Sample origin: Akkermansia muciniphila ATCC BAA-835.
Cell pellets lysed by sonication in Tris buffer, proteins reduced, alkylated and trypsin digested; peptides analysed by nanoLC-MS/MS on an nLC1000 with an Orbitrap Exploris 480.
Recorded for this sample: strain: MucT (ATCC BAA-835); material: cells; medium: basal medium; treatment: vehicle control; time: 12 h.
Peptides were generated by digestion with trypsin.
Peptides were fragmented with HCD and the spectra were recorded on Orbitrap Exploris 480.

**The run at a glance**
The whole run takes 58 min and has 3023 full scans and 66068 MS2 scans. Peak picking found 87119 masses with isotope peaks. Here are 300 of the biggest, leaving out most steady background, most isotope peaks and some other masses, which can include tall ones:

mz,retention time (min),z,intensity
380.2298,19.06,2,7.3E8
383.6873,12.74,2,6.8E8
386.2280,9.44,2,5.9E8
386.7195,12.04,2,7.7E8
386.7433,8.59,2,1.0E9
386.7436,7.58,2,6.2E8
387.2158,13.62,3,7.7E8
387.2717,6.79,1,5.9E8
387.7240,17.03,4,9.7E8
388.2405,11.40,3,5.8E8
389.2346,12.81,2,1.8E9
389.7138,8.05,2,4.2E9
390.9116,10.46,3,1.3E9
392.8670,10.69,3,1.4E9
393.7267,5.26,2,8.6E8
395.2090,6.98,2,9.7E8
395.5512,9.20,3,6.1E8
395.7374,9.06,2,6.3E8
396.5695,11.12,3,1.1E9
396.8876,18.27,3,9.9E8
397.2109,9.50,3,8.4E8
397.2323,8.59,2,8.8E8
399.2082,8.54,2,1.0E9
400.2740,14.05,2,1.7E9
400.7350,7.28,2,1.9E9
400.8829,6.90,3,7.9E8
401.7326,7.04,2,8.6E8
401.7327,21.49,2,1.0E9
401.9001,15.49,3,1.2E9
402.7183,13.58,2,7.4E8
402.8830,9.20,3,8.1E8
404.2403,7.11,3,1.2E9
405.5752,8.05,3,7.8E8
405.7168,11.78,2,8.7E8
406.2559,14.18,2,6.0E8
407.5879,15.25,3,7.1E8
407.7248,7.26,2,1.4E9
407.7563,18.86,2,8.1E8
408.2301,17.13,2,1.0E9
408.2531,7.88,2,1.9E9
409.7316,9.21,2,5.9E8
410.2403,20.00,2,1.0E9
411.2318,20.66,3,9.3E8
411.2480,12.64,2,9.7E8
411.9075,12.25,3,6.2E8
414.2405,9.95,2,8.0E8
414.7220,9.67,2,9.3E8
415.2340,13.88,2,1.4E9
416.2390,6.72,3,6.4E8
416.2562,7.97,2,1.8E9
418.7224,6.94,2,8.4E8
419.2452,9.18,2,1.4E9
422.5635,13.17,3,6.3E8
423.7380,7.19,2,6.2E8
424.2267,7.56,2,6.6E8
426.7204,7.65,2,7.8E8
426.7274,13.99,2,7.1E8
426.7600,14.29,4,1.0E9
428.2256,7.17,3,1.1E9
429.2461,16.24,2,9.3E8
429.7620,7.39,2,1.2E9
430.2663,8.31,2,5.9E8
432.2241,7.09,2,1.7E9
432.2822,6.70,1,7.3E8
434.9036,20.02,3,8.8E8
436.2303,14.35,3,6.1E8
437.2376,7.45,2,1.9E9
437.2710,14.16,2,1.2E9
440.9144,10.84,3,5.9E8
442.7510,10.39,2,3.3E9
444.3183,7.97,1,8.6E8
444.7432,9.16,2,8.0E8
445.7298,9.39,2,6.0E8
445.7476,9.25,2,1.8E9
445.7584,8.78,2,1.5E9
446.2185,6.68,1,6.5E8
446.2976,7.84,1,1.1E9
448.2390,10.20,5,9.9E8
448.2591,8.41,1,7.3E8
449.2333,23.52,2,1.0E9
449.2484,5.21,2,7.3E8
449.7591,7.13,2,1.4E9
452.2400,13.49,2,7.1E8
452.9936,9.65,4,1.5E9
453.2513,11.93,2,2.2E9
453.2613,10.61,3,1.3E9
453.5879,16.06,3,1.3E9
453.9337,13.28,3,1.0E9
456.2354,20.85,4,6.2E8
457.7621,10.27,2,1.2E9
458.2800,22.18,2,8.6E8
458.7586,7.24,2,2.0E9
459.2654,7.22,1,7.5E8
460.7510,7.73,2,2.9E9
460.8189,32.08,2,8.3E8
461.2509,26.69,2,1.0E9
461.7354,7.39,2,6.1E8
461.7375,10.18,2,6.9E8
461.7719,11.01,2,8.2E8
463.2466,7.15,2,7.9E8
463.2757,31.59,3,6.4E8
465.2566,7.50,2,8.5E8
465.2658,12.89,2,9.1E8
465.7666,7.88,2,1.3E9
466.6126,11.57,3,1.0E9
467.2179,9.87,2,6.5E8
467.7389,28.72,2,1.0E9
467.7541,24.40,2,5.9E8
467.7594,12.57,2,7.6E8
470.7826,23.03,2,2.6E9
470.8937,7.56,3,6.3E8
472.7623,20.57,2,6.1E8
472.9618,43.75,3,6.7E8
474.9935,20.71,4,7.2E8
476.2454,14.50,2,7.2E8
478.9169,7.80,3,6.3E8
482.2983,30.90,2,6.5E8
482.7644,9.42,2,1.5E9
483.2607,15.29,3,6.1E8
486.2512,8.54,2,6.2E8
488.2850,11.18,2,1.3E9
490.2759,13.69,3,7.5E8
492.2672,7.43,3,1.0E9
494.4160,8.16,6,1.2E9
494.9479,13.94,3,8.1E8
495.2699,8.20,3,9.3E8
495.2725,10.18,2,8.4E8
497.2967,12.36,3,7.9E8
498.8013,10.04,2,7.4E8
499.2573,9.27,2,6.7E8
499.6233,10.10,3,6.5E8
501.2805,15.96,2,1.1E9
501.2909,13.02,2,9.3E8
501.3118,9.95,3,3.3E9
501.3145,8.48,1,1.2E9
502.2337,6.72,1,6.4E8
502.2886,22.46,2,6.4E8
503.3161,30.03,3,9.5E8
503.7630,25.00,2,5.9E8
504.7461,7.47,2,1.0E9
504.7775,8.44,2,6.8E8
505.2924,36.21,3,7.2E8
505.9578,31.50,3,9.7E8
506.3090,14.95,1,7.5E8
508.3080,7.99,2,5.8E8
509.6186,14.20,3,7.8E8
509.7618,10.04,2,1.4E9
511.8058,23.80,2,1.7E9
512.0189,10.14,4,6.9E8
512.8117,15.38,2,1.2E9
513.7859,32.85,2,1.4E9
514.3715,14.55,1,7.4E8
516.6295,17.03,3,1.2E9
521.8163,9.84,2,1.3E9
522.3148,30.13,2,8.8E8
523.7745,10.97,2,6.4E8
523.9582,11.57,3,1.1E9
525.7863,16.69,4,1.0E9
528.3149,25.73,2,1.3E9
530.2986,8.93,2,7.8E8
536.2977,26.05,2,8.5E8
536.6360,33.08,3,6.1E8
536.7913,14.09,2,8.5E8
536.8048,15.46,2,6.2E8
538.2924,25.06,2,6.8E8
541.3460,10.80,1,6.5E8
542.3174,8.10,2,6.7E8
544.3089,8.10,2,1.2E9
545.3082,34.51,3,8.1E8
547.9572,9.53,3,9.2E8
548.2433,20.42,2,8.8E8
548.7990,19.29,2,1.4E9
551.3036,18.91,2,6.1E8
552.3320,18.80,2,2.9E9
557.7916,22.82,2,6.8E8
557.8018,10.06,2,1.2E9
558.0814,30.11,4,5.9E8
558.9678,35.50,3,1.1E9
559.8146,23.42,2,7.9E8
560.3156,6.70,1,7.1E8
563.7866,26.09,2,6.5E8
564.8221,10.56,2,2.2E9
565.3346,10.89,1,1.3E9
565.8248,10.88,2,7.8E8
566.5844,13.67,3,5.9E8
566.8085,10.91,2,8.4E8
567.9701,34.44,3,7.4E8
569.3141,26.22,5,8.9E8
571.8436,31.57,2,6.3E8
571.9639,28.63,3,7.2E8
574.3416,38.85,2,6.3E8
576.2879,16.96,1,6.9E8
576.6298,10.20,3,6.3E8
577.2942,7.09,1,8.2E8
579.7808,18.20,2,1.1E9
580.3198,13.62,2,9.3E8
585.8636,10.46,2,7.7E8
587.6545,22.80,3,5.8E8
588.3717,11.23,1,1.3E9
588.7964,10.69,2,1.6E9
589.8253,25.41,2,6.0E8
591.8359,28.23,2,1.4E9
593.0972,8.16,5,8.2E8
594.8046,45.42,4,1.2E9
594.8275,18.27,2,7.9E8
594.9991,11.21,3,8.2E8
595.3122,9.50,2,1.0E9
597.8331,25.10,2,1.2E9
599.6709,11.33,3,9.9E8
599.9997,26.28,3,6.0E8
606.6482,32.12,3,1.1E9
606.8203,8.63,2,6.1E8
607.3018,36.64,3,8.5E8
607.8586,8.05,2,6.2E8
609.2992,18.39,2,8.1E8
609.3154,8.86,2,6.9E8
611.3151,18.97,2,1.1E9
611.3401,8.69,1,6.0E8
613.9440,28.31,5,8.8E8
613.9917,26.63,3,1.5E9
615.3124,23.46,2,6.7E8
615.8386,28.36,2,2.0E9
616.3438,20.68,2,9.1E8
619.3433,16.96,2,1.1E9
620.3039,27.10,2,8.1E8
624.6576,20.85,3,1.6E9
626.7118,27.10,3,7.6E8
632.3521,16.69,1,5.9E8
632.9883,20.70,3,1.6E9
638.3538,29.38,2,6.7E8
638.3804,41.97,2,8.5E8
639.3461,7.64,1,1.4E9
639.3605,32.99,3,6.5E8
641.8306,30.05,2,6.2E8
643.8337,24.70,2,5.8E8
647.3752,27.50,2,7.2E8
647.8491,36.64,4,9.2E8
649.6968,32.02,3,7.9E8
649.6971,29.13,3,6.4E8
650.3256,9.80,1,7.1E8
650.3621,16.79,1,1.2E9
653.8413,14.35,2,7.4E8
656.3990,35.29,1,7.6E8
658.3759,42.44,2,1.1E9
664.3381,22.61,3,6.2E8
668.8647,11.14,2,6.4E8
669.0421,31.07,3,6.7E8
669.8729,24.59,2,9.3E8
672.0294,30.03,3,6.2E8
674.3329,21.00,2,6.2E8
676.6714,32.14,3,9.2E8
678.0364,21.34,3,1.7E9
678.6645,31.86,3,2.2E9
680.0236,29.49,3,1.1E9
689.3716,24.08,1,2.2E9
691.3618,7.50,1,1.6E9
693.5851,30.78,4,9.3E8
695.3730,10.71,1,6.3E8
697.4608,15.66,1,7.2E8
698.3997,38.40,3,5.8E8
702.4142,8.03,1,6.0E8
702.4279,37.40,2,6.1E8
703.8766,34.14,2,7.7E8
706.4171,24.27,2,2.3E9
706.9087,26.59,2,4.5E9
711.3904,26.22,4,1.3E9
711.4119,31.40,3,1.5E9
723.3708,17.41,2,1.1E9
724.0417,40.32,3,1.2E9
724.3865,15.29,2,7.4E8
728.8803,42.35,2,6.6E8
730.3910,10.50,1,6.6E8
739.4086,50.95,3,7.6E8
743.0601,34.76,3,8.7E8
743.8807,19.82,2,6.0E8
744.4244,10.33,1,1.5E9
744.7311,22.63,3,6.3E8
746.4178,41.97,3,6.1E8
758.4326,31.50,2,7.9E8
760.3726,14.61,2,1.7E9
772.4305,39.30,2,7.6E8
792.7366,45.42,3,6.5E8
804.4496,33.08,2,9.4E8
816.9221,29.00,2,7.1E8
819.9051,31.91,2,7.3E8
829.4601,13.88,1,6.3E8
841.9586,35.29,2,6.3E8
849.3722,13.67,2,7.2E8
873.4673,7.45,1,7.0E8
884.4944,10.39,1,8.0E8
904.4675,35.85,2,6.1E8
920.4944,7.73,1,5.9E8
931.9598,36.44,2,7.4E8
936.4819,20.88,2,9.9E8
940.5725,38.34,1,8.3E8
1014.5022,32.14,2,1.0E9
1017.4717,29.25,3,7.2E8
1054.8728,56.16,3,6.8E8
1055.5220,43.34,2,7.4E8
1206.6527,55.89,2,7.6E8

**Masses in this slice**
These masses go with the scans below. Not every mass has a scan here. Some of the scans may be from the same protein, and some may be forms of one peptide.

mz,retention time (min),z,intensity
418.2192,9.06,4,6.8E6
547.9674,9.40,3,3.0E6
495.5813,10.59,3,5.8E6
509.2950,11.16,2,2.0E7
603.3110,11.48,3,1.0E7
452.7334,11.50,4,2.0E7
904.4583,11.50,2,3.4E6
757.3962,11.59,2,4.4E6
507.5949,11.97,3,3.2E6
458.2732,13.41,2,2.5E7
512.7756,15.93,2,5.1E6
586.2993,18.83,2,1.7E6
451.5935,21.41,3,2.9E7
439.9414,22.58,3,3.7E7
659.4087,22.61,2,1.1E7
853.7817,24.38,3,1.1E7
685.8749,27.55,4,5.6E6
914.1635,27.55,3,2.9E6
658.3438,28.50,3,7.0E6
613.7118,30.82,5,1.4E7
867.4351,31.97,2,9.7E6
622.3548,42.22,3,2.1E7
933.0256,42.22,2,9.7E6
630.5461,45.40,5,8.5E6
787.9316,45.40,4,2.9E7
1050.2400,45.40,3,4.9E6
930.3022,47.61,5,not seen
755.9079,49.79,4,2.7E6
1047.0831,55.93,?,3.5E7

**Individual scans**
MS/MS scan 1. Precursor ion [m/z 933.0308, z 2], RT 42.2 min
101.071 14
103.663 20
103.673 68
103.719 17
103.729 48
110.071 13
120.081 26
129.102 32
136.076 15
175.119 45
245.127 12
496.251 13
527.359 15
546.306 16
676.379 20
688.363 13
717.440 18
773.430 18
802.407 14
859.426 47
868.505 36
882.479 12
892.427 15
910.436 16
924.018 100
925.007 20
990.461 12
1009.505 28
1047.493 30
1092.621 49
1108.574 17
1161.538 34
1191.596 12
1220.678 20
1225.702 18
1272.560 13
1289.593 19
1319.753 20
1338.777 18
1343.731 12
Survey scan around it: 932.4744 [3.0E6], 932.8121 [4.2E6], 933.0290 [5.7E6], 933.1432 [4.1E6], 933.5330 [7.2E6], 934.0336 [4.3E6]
What each peak is:
* 924.018 = p-H2O++
* 1092.621 = y10+
* 175.119 = y1+
* 868.505 = y15++
* 120.081 = immonium F
* 1319.753 = y12+
* 1220.678 = y11+
* 773.430 = b6+
* 546.306 = b4+
* 101.071 = immonium Q
* 882.479 = y8+
* 245.127 = y2-NH3+
Matches:
  EFIRVQPIGGFVFLSR (prob. 0.90)
Probably co-isolated: ALPPLMGPDTTVVTLQNGMGNAEEIAR (3+, m/z 932.48): y6+ 688.363, y7+ 802.407, y8+ 859.426, y9+ 990.461, y10+ 1047.493, y11+ 1161.538, y12+ 1289.593

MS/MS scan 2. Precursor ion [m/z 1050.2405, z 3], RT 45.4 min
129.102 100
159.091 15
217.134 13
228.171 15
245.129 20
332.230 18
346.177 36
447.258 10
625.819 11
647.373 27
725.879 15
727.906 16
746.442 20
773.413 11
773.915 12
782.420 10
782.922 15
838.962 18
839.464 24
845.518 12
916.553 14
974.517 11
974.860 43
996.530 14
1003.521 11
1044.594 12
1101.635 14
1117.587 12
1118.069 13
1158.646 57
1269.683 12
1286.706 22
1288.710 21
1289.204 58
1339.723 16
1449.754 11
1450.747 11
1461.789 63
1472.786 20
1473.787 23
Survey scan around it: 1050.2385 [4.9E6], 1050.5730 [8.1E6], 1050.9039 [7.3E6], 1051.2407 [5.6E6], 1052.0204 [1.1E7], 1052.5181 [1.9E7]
What each peak is:
* 129.102 = y1-H2O+
* 1158.646 = y12+
* 346.177 = internal PFT
* 647.373 = y6+
* 839.464 = b15++ isotope
* 1473.787 = y14+ isotope
* 1286.706 = y13+
* 746.442 = y7+
* 1472.786 = y14+
* 245.129 = internal PF
* 332.230 = y3+
* 838.962 = b15++
* 228.171 = b2+
* 725.879 = b13++
* 782.922 = b14++ isotope
* 159.091 = immonium W
* 1101.635 = y11+
* 916.553 = y9+
* 217.134 = internal PF-CO
* 773.915 = b14-NH3++
* 1269.683 = y13-NH3+
* 845.518 = y8+
* 974.517 = y27+++
* 1450.747 = b13+
* 773.413 = b14-H2O++
* 625.819 = b11++
* 782.420 = b14++
* 447.258 = y4+
Matches:
  KVPFTPGAWHEISLLWQGGQAVVSLDGKK (prob. 0.99)

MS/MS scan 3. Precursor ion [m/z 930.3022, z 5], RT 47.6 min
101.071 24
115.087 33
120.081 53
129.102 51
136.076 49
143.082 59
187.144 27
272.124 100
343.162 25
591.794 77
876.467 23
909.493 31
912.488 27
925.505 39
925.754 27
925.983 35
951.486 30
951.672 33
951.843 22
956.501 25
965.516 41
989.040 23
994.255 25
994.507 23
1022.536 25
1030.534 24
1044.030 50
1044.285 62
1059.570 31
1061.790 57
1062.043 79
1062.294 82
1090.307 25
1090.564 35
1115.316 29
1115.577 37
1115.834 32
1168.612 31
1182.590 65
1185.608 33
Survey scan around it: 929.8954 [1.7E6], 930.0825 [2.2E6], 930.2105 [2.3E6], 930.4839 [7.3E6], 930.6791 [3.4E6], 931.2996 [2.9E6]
What each peak is: none
Matches: no reliable match

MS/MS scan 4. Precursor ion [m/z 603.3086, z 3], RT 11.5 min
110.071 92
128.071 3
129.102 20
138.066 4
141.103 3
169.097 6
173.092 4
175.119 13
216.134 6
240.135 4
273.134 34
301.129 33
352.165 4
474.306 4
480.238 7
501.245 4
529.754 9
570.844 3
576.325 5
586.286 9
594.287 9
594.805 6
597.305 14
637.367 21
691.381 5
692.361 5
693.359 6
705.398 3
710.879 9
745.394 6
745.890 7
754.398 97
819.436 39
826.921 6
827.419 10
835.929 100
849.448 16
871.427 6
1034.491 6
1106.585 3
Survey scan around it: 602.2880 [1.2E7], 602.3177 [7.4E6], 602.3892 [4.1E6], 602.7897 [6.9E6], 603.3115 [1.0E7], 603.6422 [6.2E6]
What each peak is:
* 835.929 = y14++
* 754.398 = y13++
* 110.071 = immonium H
* 273.134 = a2+
* 301.129 = b2+
* 637.367 = y5+
* 849.448 = y7+
* 597.305 = p-H2O+++
* 175.119 = y1+
* 827.419 = y14-NH3++
* 710.879 = y12++
* 745.890 = y13-NH3++
* 480.238 = b8++
* 826.921 = y14-H2O++
* 745.394 = y13-H2O++
* 474.306 = y4+
* 1106.585 = y9+
Matches:
  HYSGTRKEPDYLVSR (prob. 0.99)

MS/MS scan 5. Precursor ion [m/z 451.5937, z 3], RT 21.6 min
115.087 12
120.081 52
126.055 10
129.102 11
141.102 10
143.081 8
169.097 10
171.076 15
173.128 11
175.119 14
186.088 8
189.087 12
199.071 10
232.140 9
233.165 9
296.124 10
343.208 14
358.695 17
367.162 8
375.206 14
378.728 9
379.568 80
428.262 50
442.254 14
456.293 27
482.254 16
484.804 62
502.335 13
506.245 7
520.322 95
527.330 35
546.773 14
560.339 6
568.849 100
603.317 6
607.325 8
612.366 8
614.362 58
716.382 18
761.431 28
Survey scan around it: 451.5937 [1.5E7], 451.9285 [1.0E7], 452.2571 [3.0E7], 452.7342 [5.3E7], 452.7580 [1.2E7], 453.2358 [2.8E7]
What each peak is:
* 568.849 = y10++
* 520.322 = y9++
* 379.568 = y10+++
* 484.804 = y8++
* 428.262 = y7++
* 175.119 = y1+
* 189.087 = a2+
* 141.102 = internal PA-CO
* 169.097 = internal PA
* 296.124 = b3-H2O+
* 199.071 = b2-H2O+
* 378.728 = y6++
* 612.366 = y11++
* 367.162 = b4-H2O+
* 560.339 = y10-NH3++
Matches:
  ESPAIVRNPLTR (prob. 0.99)
Probably co-isolated: AAFSAIAPR (2+, m/z 452.26): b2+ 143.081, y3+ 343.208, y4+ 456.293, y5+ 527.330, y6+ 614.362, y7+ 761.431

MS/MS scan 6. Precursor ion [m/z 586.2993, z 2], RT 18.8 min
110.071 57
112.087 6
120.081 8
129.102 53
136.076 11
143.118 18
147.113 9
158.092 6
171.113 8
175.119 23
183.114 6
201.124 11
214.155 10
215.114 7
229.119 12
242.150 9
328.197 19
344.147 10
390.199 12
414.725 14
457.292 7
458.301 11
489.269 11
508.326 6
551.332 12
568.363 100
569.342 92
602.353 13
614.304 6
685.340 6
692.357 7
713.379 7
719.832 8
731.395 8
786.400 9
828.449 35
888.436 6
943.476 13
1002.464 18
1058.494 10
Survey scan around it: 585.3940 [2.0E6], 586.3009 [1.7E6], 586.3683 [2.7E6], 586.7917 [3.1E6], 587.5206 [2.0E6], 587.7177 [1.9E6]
What each peak is:
* 129.102 = y1-H2O+
* 828.449 = y7+
* 414.725 = y7++
* 943.476 = y8+
* 602.353 = y5+
* 229.119 = b2+
* 390.199 = y3+
* 201.124 = a2+
* 489.269 = y4+
* 1058.494 = y9+
* 344.147 = b3+
* 147.113 = y1+
* 731.395 = y6+
* 713.379 = y6-H2O+
Matches:
  LDDPELVNEK (prob. 0.99)

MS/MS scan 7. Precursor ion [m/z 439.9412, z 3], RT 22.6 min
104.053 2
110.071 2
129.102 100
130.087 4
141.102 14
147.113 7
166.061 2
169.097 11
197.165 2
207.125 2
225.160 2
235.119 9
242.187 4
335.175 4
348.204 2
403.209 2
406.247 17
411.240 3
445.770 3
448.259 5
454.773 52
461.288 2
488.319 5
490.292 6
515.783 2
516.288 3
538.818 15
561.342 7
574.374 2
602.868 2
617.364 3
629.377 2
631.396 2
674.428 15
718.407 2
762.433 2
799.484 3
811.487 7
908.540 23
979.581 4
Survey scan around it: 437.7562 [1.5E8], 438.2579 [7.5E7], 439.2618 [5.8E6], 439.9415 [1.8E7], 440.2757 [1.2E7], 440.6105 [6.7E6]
What each peak is:
* 129.102 = y1-H2O+
* 454.773 = y8++
* 908.540 = y8+
* 406.247 = y7++
* 538.818 = y10++
* 674.428 = y6+
* 141.102 = internal PA-CO
* 169.097 = internal PA
* 235.119 = internal PH
* 811.487 = y7+
* 147.113 = y1+
* 561.342 = y5+
* 490.292 = y9++
* 448.259 = y4+
* 335.175 = y3+
* 242.187 = b2+
* 130.087 = y1-NH3+
* 979.581 = y9+
* 461.288 = internal PHLL
* 631.396 = internal PHLLLG
* 574.374 = internal PHLLL
* 225.160 = b2-NH3+
* 104.053 = immonium M
* 110.071 = immonium H
* 207.125 = internal PH-CO
* 403.209 = internal PAPH
* 629.377 = internal PAPHLL
* 602.868 = y11++
* 348.204 = internal PHL
Matches:
  LKPAPHLLLGMK (prob. 0.99)

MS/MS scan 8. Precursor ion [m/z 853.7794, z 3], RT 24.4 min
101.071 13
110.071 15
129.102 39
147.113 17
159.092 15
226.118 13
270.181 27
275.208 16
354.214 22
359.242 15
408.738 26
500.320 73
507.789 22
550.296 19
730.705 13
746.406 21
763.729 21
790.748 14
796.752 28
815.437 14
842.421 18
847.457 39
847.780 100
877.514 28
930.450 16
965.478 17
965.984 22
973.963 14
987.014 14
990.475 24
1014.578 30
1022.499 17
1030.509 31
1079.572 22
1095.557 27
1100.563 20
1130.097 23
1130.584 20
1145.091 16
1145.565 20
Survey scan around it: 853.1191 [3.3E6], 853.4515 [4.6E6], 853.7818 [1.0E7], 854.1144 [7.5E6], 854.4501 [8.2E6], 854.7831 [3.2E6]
What each peak is:
* 847.780 = p-H2O+++
* 500.320 = y4+
* 129.102 = y1-H2O+
* 1030.509 = b18++
* 1014.578 = y8+
* 877.514 = y7+
* 1130.097 = y19++
* 354.214 = internal PQK
* 507.789 = y8++
* 1079.572 = y18++
* 147.113 = y1+
* 275.208 = y2+
* 930.450 = b9+
* 110.071 = immonium H
* 159.092 = immonium W
* 815.437 = b8+
* 973.963 = b17++
* 987.014 = y16++
* 226.118 = internal PQ
* 101.071 = immonium Q
Matches:
  ATQTGKDLDSQWTIHTYIPQKK (prob. 0.99)

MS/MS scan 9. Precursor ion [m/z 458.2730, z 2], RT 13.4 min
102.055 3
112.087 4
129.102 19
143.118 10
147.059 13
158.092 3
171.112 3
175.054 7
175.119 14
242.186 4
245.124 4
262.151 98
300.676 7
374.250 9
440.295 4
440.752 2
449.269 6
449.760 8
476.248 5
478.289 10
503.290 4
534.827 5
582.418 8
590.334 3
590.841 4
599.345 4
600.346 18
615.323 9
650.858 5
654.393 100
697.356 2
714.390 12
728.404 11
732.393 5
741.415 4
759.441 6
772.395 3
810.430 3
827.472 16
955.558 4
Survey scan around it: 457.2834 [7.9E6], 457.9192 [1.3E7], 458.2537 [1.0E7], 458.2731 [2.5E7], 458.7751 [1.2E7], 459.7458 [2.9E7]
What each peak is:
* 654.393 = b6+
* 262.151 = y2+
* 175.119 = y1+
* 728.404 = y6-NH3+
* 143.118 = a2+
* 615.323 = y5-NH3+
* 449.760 = p-NH3++
* 449.269 = p-H2O++
* 476.248 = y4+
* 245.124 = y2-NH3+
* 112.087 = immonium R-NH3
* 440.295 = b4+
* 741.415 = b7+
* 158.092 = y1-NH3+
* 171.112 = b2+
Matches:
  GLIRVDSR (prob. 0.95)
Probably co-isolated: ACEIKLNPEAKR (3+, m/z 457.92): b2+ 175.054, y3+ 374.250, y4+ 503.290, y5+ 600.346, y6+ 714.390, y7+ 827.472

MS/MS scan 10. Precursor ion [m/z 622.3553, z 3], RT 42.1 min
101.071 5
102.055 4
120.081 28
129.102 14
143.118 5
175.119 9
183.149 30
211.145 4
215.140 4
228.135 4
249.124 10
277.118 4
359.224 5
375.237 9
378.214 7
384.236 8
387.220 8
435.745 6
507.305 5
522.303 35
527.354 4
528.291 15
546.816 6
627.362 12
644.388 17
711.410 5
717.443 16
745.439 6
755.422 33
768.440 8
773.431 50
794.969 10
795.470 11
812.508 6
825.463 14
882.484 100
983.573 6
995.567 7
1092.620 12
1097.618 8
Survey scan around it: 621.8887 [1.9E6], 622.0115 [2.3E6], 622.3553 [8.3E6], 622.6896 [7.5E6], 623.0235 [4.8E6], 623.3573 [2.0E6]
The same neutral mass as scan 1, at another charge and at about the same time. Shared peaks include that scan's b6+, y1+, y8+ and y10+.
What each peak is:
* 882.484 = y8+
* 773.431 = b6+
* 522.303 = y4+
* 755.422 = b6-H2O+
* 183.149 = internal PI-CO
* 120.081 = immonium F
* 528.291 = b4-H2O+
* 825.463 = y7+
* 1092.620 = y10+
* 627.362 = b5-H2O+
* 795.470 = y14++ isotope
* 249.124 = a2+
* 794.969 = y14++
* 175.119 = y1+
* 375.237 = y3+
* 768.440 = y6+
* 1097.618 = b10+
* 384.236 = internal RVQ
* 387.220 = b6++
* 995.567 = y9+
* 378.214 = b6-H2O++
* 435.745 = b7++
* 745.439 = a6+
* 546.816 = y10++
* 983.573 = b8+
* 101.071 = immonium Q
* 102.055 = a1+
* 228.135 = internal VQ
* 277.118 = b2+
* 211.145 = internal PI
Matches:
  EFIRVQPIGGFVFLSR (prob. 0.99)

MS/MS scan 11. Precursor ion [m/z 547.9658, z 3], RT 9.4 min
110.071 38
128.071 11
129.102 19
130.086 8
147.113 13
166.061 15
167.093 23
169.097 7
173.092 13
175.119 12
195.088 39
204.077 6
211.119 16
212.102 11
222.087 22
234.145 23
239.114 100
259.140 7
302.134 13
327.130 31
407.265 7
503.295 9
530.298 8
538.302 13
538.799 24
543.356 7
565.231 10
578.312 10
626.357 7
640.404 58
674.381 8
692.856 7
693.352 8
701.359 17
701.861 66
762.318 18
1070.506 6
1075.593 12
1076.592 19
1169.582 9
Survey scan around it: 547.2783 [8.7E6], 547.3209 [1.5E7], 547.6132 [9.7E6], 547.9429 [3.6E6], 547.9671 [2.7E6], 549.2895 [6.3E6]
What each peak is:
* 129.102 = y1-H2O+
* 147.113 = y1+
* 674.381 = y7+
* 130.086 = y1-NH3+
* 626.357 = b6+
Matches:
  KPSAELVQDPSGGTKK (prob. 0.60)

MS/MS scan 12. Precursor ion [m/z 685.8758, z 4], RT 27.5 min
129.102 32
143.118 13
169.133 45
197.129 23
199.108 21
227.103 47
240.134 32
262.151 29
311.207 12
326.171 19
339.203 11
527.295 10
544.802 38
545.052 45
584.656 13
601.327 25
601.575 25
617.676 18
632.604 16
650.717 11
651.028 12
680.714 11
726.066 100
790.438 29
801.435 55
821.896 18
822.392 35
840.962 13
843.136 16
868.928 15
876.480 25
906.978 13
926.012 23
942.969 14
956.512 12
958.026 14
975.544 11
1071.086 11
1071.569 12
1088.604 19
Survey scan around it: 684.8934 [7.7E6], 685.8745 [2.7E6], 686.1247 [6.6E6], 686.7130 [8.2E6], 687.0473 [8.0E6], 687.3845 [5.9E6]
What each peak is:
* 726.066 = y21+++
* 801.435 = y23+++
* 227.103 = internal PE
* 169.133 = internal PV-CO
* 240.134 = b3+
* 790.438 = y15++
* 262.151 = y2+
* 876.480 = y17++
* 926.012 = y18++
* 197.129 = internal PV
* 199.108 = internal TP
* 1088.604 = y21++
* 326.171 = internal VPE
* 617.676 = y18+++
* 840.962 = y16++
* 584.656 = y17+++
* 311.207 = a4+
* 975.544 = y19++
* 339.203 = b4+
* 527.295 = y15+++
Matches:
  AAPVPEPEVVATPPADAGRGLIRVDSR (prob. 0.90)

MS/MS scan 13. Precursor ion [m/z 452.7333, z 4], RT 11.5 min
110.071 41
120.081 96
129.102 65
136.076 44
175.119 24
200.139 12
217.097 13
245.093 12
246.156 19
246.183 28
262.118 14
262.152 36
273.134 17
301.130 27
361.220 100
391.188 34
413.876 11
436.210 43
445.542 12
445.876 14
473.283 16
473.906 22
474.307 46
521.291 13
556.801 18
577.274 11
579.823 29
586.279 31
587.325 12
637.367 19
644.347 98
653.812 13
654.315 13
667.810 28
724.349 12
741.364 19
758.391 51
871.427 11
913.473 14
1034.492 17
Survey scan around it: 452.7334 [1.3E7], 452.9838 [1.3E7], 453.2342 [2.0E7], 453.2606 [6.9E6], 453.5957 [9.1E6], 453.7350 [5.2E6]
The same neutral mass as scan 4, in a different charge state and at about the same time. The peaks in common include that scan's b2+, y1+, y4+ and y5+.
What each peak is:
* 361.220 = y3+
* 474.307 = y4+
* 136.076 = immonium Y
* 110.071 = immonium H
* 262.152 = y2+
* 391.188 = b10+++
* 586.279 = b10++
* 667.810 = b11++
* 301.130 = b2+
* 175.119 = y1+
* 637.367 = y5+
* 273.134 = a2+
* 445.876 = b11+++ isotope
* 724.349 = b12++
* 445.542 = b11+++
* 577.274 = b10-H2O++
Matches:
  HYSGTRKEPDYLVSR (prob. 0.90)
Probably co-isolated: FNGNNIAR (2+, m/z 453.23): y2+ 246.156, b2+ 262.118, y4+ 473.283, y5+ 587.325, y6+ 644.347, y7+ 758.391

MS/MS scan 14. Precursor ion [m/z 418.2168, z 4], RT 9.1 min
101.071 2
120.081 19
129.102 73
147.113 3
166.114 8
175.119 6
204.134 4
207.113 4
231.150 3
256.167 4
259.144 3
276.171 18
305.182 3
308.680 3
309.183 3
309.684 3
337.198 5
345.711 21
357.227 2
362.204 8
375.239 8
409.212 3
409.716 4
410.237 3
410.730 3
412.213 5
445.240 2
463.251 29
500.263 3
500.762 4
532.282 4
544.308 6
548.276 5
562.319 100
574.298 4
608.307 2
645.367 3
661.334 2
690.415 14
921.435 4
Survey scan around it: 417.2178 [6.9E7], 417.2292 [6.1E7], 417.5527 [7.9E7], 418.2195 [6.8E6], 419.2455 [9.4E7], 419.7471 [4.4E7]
What each peak is:
* 175.119 = y1+
* 532.282 = y4+
* 645.367 = y5+
* 101.071 = immonium Q
Matches:
  GKHQSEMVQLDKNR (prob. 0.60)

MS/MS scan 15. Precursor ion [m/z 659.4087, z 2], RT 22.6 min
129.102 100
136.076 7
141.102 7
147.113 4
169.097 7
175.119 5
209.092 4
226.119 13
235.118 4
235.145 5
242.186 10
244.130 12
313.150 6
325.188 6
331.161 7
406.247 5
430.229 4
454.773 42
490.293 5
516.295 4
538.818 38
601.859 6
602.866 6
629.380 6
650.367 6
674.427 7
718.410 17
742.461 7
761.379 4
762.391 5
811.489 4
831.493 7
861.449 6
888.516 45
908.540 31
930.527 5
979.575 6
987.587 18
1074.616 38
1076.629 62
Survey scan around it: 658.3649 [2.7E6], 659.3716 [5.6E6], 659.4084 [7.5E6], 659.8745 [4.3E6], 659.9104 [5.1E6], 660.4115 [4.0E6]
Same neutral mass as scan 7, in a different charge state and at about the same time. The peaks in common include that scan's y7+, y7++, y8+, y8++, y9+, y9++, y10++ and y11++.
What each peak is:
* 129.102 = y1-H2O+
* 1076.629 = y10+
* 454.773 = y8++
* 538.818 = y10++
* 908.540 = y8+
* 242.186 = b2+
* 674.427 = y6+
* 602.866 = y11++
* 629.380 = internal PAPHLL
* 979.575 = y9+
* 490.293 = y9++
* 406.247 = y7++
* 147.113 = y1+
* 516.295 = internal PAPHL
* 811.489 = y7+
Matches:
  LKPAPHLLLGMK (prob. 0.99)
Probably co-isolated: DKSVGITETVLR (2+, m/z 659.37): y1+ 175.119, b2+ 244.130, b3+ 331.161, b4+ 430.229, y6+ 718.410, y7+ 831.493, y8+ 888.516, y9+ 987.587, y10+ 1074.616

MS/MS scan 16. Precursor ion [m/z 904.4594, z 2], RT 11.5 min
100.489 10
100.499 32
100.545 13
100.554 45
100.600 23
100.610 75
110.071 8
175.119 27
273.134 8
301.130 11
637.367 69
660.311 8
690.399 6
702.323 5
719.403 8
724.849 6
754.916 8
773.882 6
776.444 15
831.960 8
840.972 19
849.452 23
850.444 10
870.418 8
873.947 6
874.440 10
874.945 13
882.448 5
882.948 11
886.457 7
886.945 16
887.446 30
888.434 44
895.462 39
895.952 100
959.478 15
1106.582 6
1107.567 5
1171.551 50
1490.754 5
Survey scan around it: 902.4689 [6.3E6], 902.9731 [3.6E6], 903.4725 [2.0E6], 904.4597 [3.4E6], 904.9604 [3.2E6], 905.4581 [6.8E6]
The same neutral mass as scan 13, at another charge and at about the same time. The peaks in common include scan 13's b2+, y1+ and y5+.
What each peak is:
* 895.952 = p-NH3++
* 637.367 = y5+
* 1171.551 = b10+
* 895.462 = p-H2O++
* 175.119 = y1+
* 849.452 = y7+
* 959.478 = b8+
* 301.130 = b2+
* 273.134 = a2+
* 110.071 = immonium H
* 773.882 = b13++
* 1106.582 = y9+
* 1490.754 = y13-NH3+
* 702.323 = b6+
Matches:
  HYSGTRKEPDYLVSR (prob. 0.90)

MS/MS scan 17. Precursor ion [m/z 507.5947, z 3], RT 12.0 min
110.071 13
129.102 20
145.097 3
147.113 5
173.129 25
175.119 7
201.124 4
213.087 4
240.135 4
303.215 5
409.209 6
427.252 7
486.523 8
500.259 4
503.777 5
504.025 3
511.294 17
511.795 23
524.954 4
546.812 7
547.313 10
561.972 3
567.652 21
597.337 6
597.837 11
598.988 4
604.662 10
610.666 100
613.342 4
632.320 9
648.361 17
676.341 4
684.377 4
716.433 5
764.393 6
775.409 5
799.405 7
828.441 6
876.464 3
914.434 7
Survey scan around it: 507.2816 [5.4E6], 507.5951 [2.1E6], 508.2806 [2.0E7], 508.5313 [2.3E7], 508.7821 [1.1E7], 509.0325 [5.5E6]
What each peak is:
* 129.102 = y1-H2O+
* 632.320 = y11++
* 147.113 = y1+
* 775.409 = y7+
* 240.135 = b2-H2O+
* 676.341 = y6+
Matches:
  KEPDYLVSRDNGK (prob. 0.90)

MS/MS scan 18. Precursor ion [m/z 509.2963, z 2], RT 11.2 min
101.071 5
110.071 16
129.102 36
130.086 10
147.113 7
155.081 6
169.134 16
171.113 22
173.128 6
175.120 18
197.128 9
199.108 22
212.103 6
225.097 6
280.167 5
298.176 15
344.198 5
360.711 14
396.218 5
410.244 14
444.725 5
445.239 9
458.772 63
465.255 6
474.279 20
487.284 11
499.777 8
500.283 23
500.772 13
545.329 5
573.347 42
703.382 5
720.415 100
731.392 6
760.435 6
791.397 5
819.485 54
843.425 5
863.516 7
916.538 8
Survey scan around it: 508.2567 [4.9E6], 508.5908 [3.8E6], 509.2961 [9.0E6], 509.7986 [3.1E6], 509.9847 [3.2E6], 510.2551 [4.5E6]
What each peak is:
* 720.415 = y6+
* 458.772 = y8++
* 819.485 = y7+
* 573.347 = y5+
* 171.113 = a2+
* 199.108 = b2+
* 474.279 = y4+
* 175.120 = y1+
* 169.134 = internal PV-CO
* 298.176 = b3+
* 360.711 = y6++
* 410.244 = y7++
* 197.128 = internal PV
* 916.538 = y8+
* 703.382 = y6-NH3+
* 344.198 = internal PVF
* 280.167 = b3-H2O+
Matches:
  TPVFVNKGR (prob. 0.99)

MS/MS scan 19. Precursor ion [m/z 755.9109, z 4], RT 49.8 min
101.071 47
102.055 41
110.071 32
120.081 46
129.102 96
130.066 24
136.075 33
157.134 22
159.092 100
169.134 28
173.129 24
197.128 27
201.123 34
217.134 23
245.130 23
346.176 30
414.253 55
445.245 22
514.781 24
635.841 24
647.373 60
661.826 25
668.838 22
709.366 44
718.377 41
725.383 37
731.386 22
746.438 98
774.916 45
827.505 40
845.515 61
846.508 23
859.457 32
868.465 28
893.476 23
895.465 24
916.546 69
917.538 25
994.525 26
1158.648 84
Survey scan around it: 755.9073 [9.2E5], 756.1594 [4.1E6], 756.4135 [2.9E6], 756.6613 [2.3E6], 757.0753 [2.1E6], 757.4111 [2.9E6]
Relative to scan 2, this peptide measures about 128.09 Da lighter. Shared peaks include that scan's y6+, y7+, y8+, y9+ and y12+. Moved by the same mass, divided by the ion's charge: that scan's b13++ to 661.826 (b12++ here), b14++ to 718.377 (b13++ here), b15++ to 774.916 (b14++ here).
What each peak is:
* 159.092 = immonium W
* 746.438 = y7+
* 129.102 = y1-H2O+
* 1158.648 = y12+
* 916.546 = y9+
* 845.515 = y8+
* 647.373 = y6+
* 414.253 = y8-H2O++
* 101.071 = immonium Q
* 120.081 = immonium F
* 774.916 = b14++
* 709.366 = b13-H2O++
* 102.055 = immonium E
* 718.377 = b13++
* 827.505 = y8-H2O+
* 201.123 = internal IS
* 110.071 = immonium H
* 859.457 = y24+++
* 346.176 = internal PFT
* 169.134 = a2+
* 197.128 = b2+
* 661.826 = b12++
* 173.129 = internal IS-CO
* 245.130 = internal PF
* 217.134 = internal PF-CO
* 445.245 = b4+
Matches:
  VPFTPGAWHEISLLWQGGQAVVSLDGKK (prob. 0.90)

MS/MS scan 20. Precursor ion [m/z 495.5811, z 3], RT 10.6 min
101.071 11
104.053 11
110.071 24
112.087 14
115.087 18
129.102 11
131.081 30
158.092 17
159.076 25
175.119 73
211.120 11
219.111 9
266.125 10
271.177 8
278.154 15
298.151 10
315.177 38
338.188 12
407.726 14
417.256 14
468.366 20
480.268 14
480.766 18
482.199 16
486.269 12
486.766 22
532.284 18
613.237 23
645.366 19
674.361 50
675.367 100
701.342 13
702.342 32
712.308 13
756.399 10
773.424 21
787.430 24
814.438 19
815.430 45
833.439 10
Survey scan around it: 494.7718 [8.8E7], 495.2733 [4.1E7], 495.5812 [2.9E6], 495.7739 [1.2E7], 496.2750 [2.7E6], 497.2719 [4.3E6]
What each peak is:
* 175.119 = y1+
* 110.071 = immonium H
* 613.237 = b5+
* 773.424 = y6+
* 645.366 = y5+
* 532.284 = y4+
* 158.092 = y1-NH3+
* 482.199 = b4+
* 417.256 = y3+
* 112.087 = immonium R-NH3
* 712.308 = b6+
* 101.071 = immonium Q
* 104.053 = immonium M
* 266.125 = b2+
* 756.399 = y6-NH3+
Matches:
  HQSEMVQLDKNR (prob. 0.99)

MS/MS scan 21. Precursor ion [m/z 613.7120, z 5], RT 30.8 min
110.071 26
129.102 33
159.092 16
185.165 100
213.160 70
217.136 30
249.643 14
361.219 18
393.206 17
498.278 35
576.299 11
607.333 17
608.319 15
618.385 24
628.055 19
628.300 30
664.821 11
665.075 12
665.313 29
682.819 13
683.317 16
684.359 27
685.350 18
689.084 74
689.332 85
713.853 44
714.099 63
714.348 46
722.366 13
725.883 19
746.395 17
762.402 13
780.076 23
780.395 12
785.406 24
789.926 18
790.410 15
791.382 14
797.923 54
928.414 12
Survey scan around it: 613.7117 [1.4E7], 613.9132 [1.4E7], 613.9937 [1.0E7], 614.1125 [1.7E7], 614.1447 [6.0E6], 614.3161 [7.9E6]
What each peak is:
* 185.165 = a2+
* 213.160 = b2+
* 498.278 = y4+
* 665.313 = y12++
* 684.359 = y5+
* 110.071 = immonium H
* 785.406 = y6+
* 361.219 = y3+
* 393.206 = y6++
* 159.092 = immonium W
* 608.319 = b17+++
* 791.382 = y22+++
* 249.643 = y4++
Matches:
  VIVPFHNMGGGTKFHISDDGGLTWHVSR (prob. 0.90)

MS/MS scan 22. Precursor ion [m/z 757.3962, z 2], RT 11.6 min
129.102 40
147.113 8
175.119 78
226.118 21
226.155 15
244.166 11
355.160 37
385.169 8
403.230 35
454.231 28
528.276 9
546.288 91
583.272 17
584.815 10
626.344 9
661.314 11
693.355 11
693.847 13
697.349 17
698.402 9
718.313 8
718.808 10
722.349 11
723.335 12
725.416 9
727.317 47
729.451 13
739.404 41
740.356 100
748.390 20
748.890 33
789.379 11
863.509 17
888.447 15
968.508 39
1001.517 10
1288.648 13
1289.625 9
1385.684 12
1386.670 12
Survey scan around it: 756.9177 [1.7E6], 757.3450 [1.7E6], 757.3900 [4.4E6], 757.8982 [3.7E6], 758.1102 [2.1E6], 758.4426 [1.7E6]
What each peak is:
* 546.288 = y6+
* 129.102 = y1-H2O+
* 968.508 = b9+
* 748.890 = p-NH3++
* 748.390 = p-H2O++
* 226.155 = b2+
* 888.447 = y9+
* 1288.648 = y13+
* 1385.684 = y14+
* 789.379 = y8+
* 661.314 = y7+
* 693.355 = y14++
* 1001.517 = y10+
* 725.416 = b7+
* 528.276 = y6-H2O+
* 626.344 = b6+
* 385.169 = internal PSAE
* 147.113 = y1+
Matches:
  KPSAELVQDPSGGTK (prob. 0.99)

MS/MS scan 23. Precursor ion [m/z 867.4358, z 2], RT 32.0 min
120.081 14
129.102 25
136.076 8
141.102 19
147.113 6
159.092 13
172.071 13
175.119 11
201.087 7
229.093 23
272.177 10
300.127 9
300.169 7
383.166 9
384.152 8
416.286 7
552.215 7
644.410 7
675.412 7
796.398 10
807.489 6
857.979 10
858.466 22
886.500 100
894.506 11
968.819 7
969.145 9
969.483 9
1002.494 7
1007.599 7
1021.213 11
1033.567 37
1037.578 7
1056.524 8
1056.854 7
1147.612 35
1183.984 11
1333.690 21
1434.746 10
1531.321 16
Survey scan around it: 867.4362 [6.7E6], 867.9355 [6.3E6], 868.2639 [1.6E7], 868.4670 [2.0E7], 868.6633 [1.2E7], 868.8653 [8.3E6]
What each peak is:
* 886.500 = y9+
* 1033.567 = y10+
* 1147.612 = y11+
* 129.102 = y1-H2O+
* 229.093 = b3+
* 1333.690 = y12+
* 120.081 = immonium F
* 159.092 = immonium W
* 172.071 = b2+
* 1434.746 = y13+
* 383.166 = b5-H2O+
* 300.127 = b4+
* 384.152 = b5-NH3+
* 416.286 = y4+
* 147.113 = y1+
Matches:
  NGGATWNFPNGTTGLVK (prob. 0.99)

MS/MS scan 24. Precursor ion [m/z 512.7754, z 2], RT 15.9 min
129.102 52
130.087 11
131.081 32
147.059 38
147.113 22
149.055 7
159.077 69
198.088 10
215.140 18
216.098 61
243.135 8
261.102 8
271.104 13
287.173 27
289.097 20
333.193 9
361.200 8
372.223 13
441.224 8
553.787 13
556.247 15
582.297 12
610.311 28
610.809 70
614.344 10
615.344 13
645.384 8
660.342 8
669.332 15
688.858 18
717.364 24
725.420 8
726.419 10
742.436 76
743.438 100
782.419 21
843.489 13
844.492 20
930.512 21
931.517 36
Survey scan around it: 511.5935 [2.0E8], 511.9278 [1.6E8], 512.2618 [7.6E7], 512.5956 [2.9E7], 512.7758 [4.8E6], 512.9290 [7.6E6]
What each peak is:
* 782.419 = y6+
* 215.140 = a2+
* 556.247 = y4+
* 669.332 = y5+
* 441.224 = y3+
* 243.135 = b2+
Matches:
  EIILDEHR (prob. 0.90)

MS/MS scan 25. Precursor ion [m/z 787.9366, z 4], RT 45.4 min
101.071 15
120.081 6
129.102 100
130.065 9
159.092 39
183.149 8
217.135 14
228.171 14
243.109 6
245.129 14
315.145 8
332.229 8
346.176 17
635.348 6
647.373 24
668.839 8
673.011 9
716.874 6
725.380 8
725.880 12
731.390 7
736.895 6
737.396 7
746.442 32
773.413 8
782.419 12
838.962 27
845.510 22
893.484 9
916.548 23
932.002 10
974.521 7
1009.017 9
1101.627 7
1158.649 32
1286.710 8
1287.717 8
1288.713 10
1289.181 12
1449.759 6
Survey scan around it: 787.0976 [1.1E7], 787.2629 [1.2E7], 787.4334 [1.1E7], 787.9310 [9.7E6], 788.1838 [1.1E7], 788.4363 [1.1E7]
Same neutral mass as scan 2, at another charge and at about the same time. Recurring here: scan 2's y6+, y7+, y8+, y9+, y11+, y12+, y13+ and y27+++.
What each peak is:
* 129.102 = y1-H2O+
* 159.092 = immonium W
* 746.442 = y7+
* 1158.649 = y12+
* 838.962 = b15++
* 647.373 = y6+
* 916.548 = y9+
* 845.510 = y8+
* 346.176 = internal PFT
* 101.071 = immonium Q
* 245.129 = internal PF
* 217.135 = internal PF-CO
* 228.171 = b2+
* 782.419 = b14++
* 725.880 = b13++
* 932.002 = b16++
* 1288.713 = y13+ 2nd isotope
* 773.413 = b14-H2O++
* 1287.717 = y13+ isotope
* 332.229 = y3+
* 1286.710 = y13+
* 315.145 = internal WQ
* 1101.627 = y11+
* 974.521 = y27+++
* 737.396 = y14++ isotope
* 716.874 = b13-H2O++
* 243.109 = internal QGG
* 736.895 = y14++
* 635.348 = y13-NH3++
* 120.081 = immonium F
Matches:
  KVPFTPGAWHEISLLWQGGQAVVSLDGKK (prob. 0.90)

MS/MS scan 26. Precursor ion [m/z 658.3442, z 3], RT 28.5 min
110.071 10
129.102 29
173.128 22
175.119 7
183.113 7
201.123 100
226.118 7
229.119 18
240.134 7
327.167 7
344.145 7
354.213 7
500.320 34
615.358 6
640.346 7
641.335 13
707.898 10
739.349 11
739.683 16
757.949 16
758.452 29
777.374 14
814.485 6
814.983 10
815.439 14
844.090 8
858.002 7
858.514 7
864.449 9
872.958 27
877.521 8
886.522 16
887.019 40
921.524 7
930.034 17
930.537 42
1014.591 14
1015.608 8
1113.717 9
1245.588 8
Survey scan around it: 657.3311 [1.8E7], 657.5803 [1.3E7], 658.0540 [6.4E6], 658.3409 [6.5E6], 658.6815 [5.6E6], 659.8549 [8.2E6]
Compared with scan 8, this peptide measures about 586.31 Da lighter. Shared peaks include scan 8's y4+, y7+ and y8+. Shifted by that mass: that scan's b9+ to 344.145 (b3+ here).
What each peak is:
* 201.123 = a2+
* 500.320 = y4+
* 129.102 = y1-H2O+
* 872.958 = y14++
* 229.119 = b2+
* 815.439 = y13++
* 777.374 = b13-NH3++
* 1014.591 = y8+
* 707.898 = y11++
* 110.071 = immonium H
* 864.449 = y14-NH3++
* 877.521 = y7+
* 226.118 = internal PQ
* 344.145 = b3+
* 354.213 = internal PQK
Matches:
  DLDSQWTIHTYIPQKK (prob. 0.90)

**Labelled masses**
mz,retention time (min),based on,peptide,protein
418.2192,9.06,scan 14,GKHQSEMVQLDKNR (uncertain),"exo-alpha-sialidase (B2ULI1), if the peptide is right"
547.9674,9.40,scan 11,KPSAELVQDPSGGTKK (uncertain),"exo-alpha-sialidase (B2ULI1), if the peptide is right"
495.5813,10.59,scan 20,HQSEMVQLDKNR,exo-alpha-sialidase (B2ULI1)
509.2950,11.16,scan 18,TPVFVNKGR,exo-alpha-sialidase (B2ULI1)
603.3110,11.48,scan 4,HYSGTRKEPDYLVSR,exo-alpha-sialidase (B2ULI1)
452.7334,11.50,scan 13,HYSGTRKEPDYLVSR,exo-alpha-sialidase (B2ULI1)
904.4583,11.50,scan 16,HYSGTRKEPDYLVSR,exo-alpha-sialidase (B2ULI1)
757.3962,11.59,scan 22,KPSAELVQDPSGGTK,exo-alpha-sialidase (B2ULI1)
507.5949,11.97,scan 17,KEPDYLVSRDNGK,exo-alpha-sialidase (B2ULI1)
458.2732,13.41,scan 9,GLIRVDSR,exo-alpha-sialidase (B2ULI1)
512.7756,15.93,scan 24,EIILDEHR,exo-alpha-sialidase (B2ULI1)
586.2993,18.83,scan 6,LDDPELVNEK,exo-alpha-sialidase (B2ULI1)
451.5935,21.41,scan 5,ESPAIVRNPLTR,exo-alpha-sialidase (B2ULI1)
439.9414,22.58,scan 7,LKPAPHLLLGMK,exo-alpha-sialidase (B2ULI1)
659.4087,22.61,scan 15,LKPAPHLLLGMK,exo-alpha-sialidase (B2ULI1)
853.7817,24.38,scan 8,ATQTGKDLDSQWTIHTYIPQKK,exo-alpha-sialidase (B2ULI1)
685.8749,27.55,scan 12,AAPVPEPEVVATPPADAGRGLIRVDSR,exo-alpha-sialidase (B2ULI1)
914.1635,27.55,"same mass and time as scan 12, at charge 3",AAPVPEPEVVATPPADAGRGLIRVDSR,exo-alpha-sialidase (B2ULI1)
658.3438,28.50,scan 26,DLDSQWTIHTYIPQKK,exo-alpha-sialidase (B2ULI1)
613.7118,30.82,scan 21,VIVPFHNMGGGTKFHISDDGGLTWHVSR,exo-alpha-sialidase (B2ULI1)
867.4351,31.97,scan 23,NGGATWNFPNGTTGLVK,exo-alpha-sialidase (B2ULI1)
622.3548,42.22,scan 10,EFIRVQPIGGFVFLSR,exo-alpha-sialidase (B2ULI1)
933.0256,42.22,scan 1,EFIRVQPIGGFVFLSR,exo-alpha-sialidase (B2ULI1)
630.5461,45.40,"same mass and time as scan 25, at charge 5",KVPFTPGAWHEISLLWQGGQAVVSLDGKK,exo-alpha-sialidase (B2ULI1)
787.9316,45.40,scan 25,KVPFTPGAWHEISLLWQGGQAVVSLDGKK,exo-alpha-sialidase (B2ULI1)
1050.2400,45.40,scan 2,KVPFTPGAWHEISLLWQGGQAVVSLDGKK,exo-alpha-sialidase (B2ULI1)
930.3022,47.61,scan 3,not assigned,-
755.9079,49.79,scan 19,VPFTPGAWHEISLLWQGGQAVVSLDGKK,exo-alpha-sialidase (B2ULI1)
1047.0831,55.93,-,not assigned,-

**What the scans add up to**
- Scans 1, 2, 4, 5, 6, 7, 8, 9, 10, 12, 13, 15, 16, 17, 18, 19, 20, 21, 22, 23, 24, 25 and 26: 18 peptides of exo-alpha-sialidase (Amuc_1547, B2ULI1). These scans cover residues 22-48, 52-70, 91-118, 156-164, 166-193, 325-332, 349-360, 388-409, 417-431, 439-448, 455-471 and 515-555 of its 595 residues. Scans 11 and 14 may belong here too.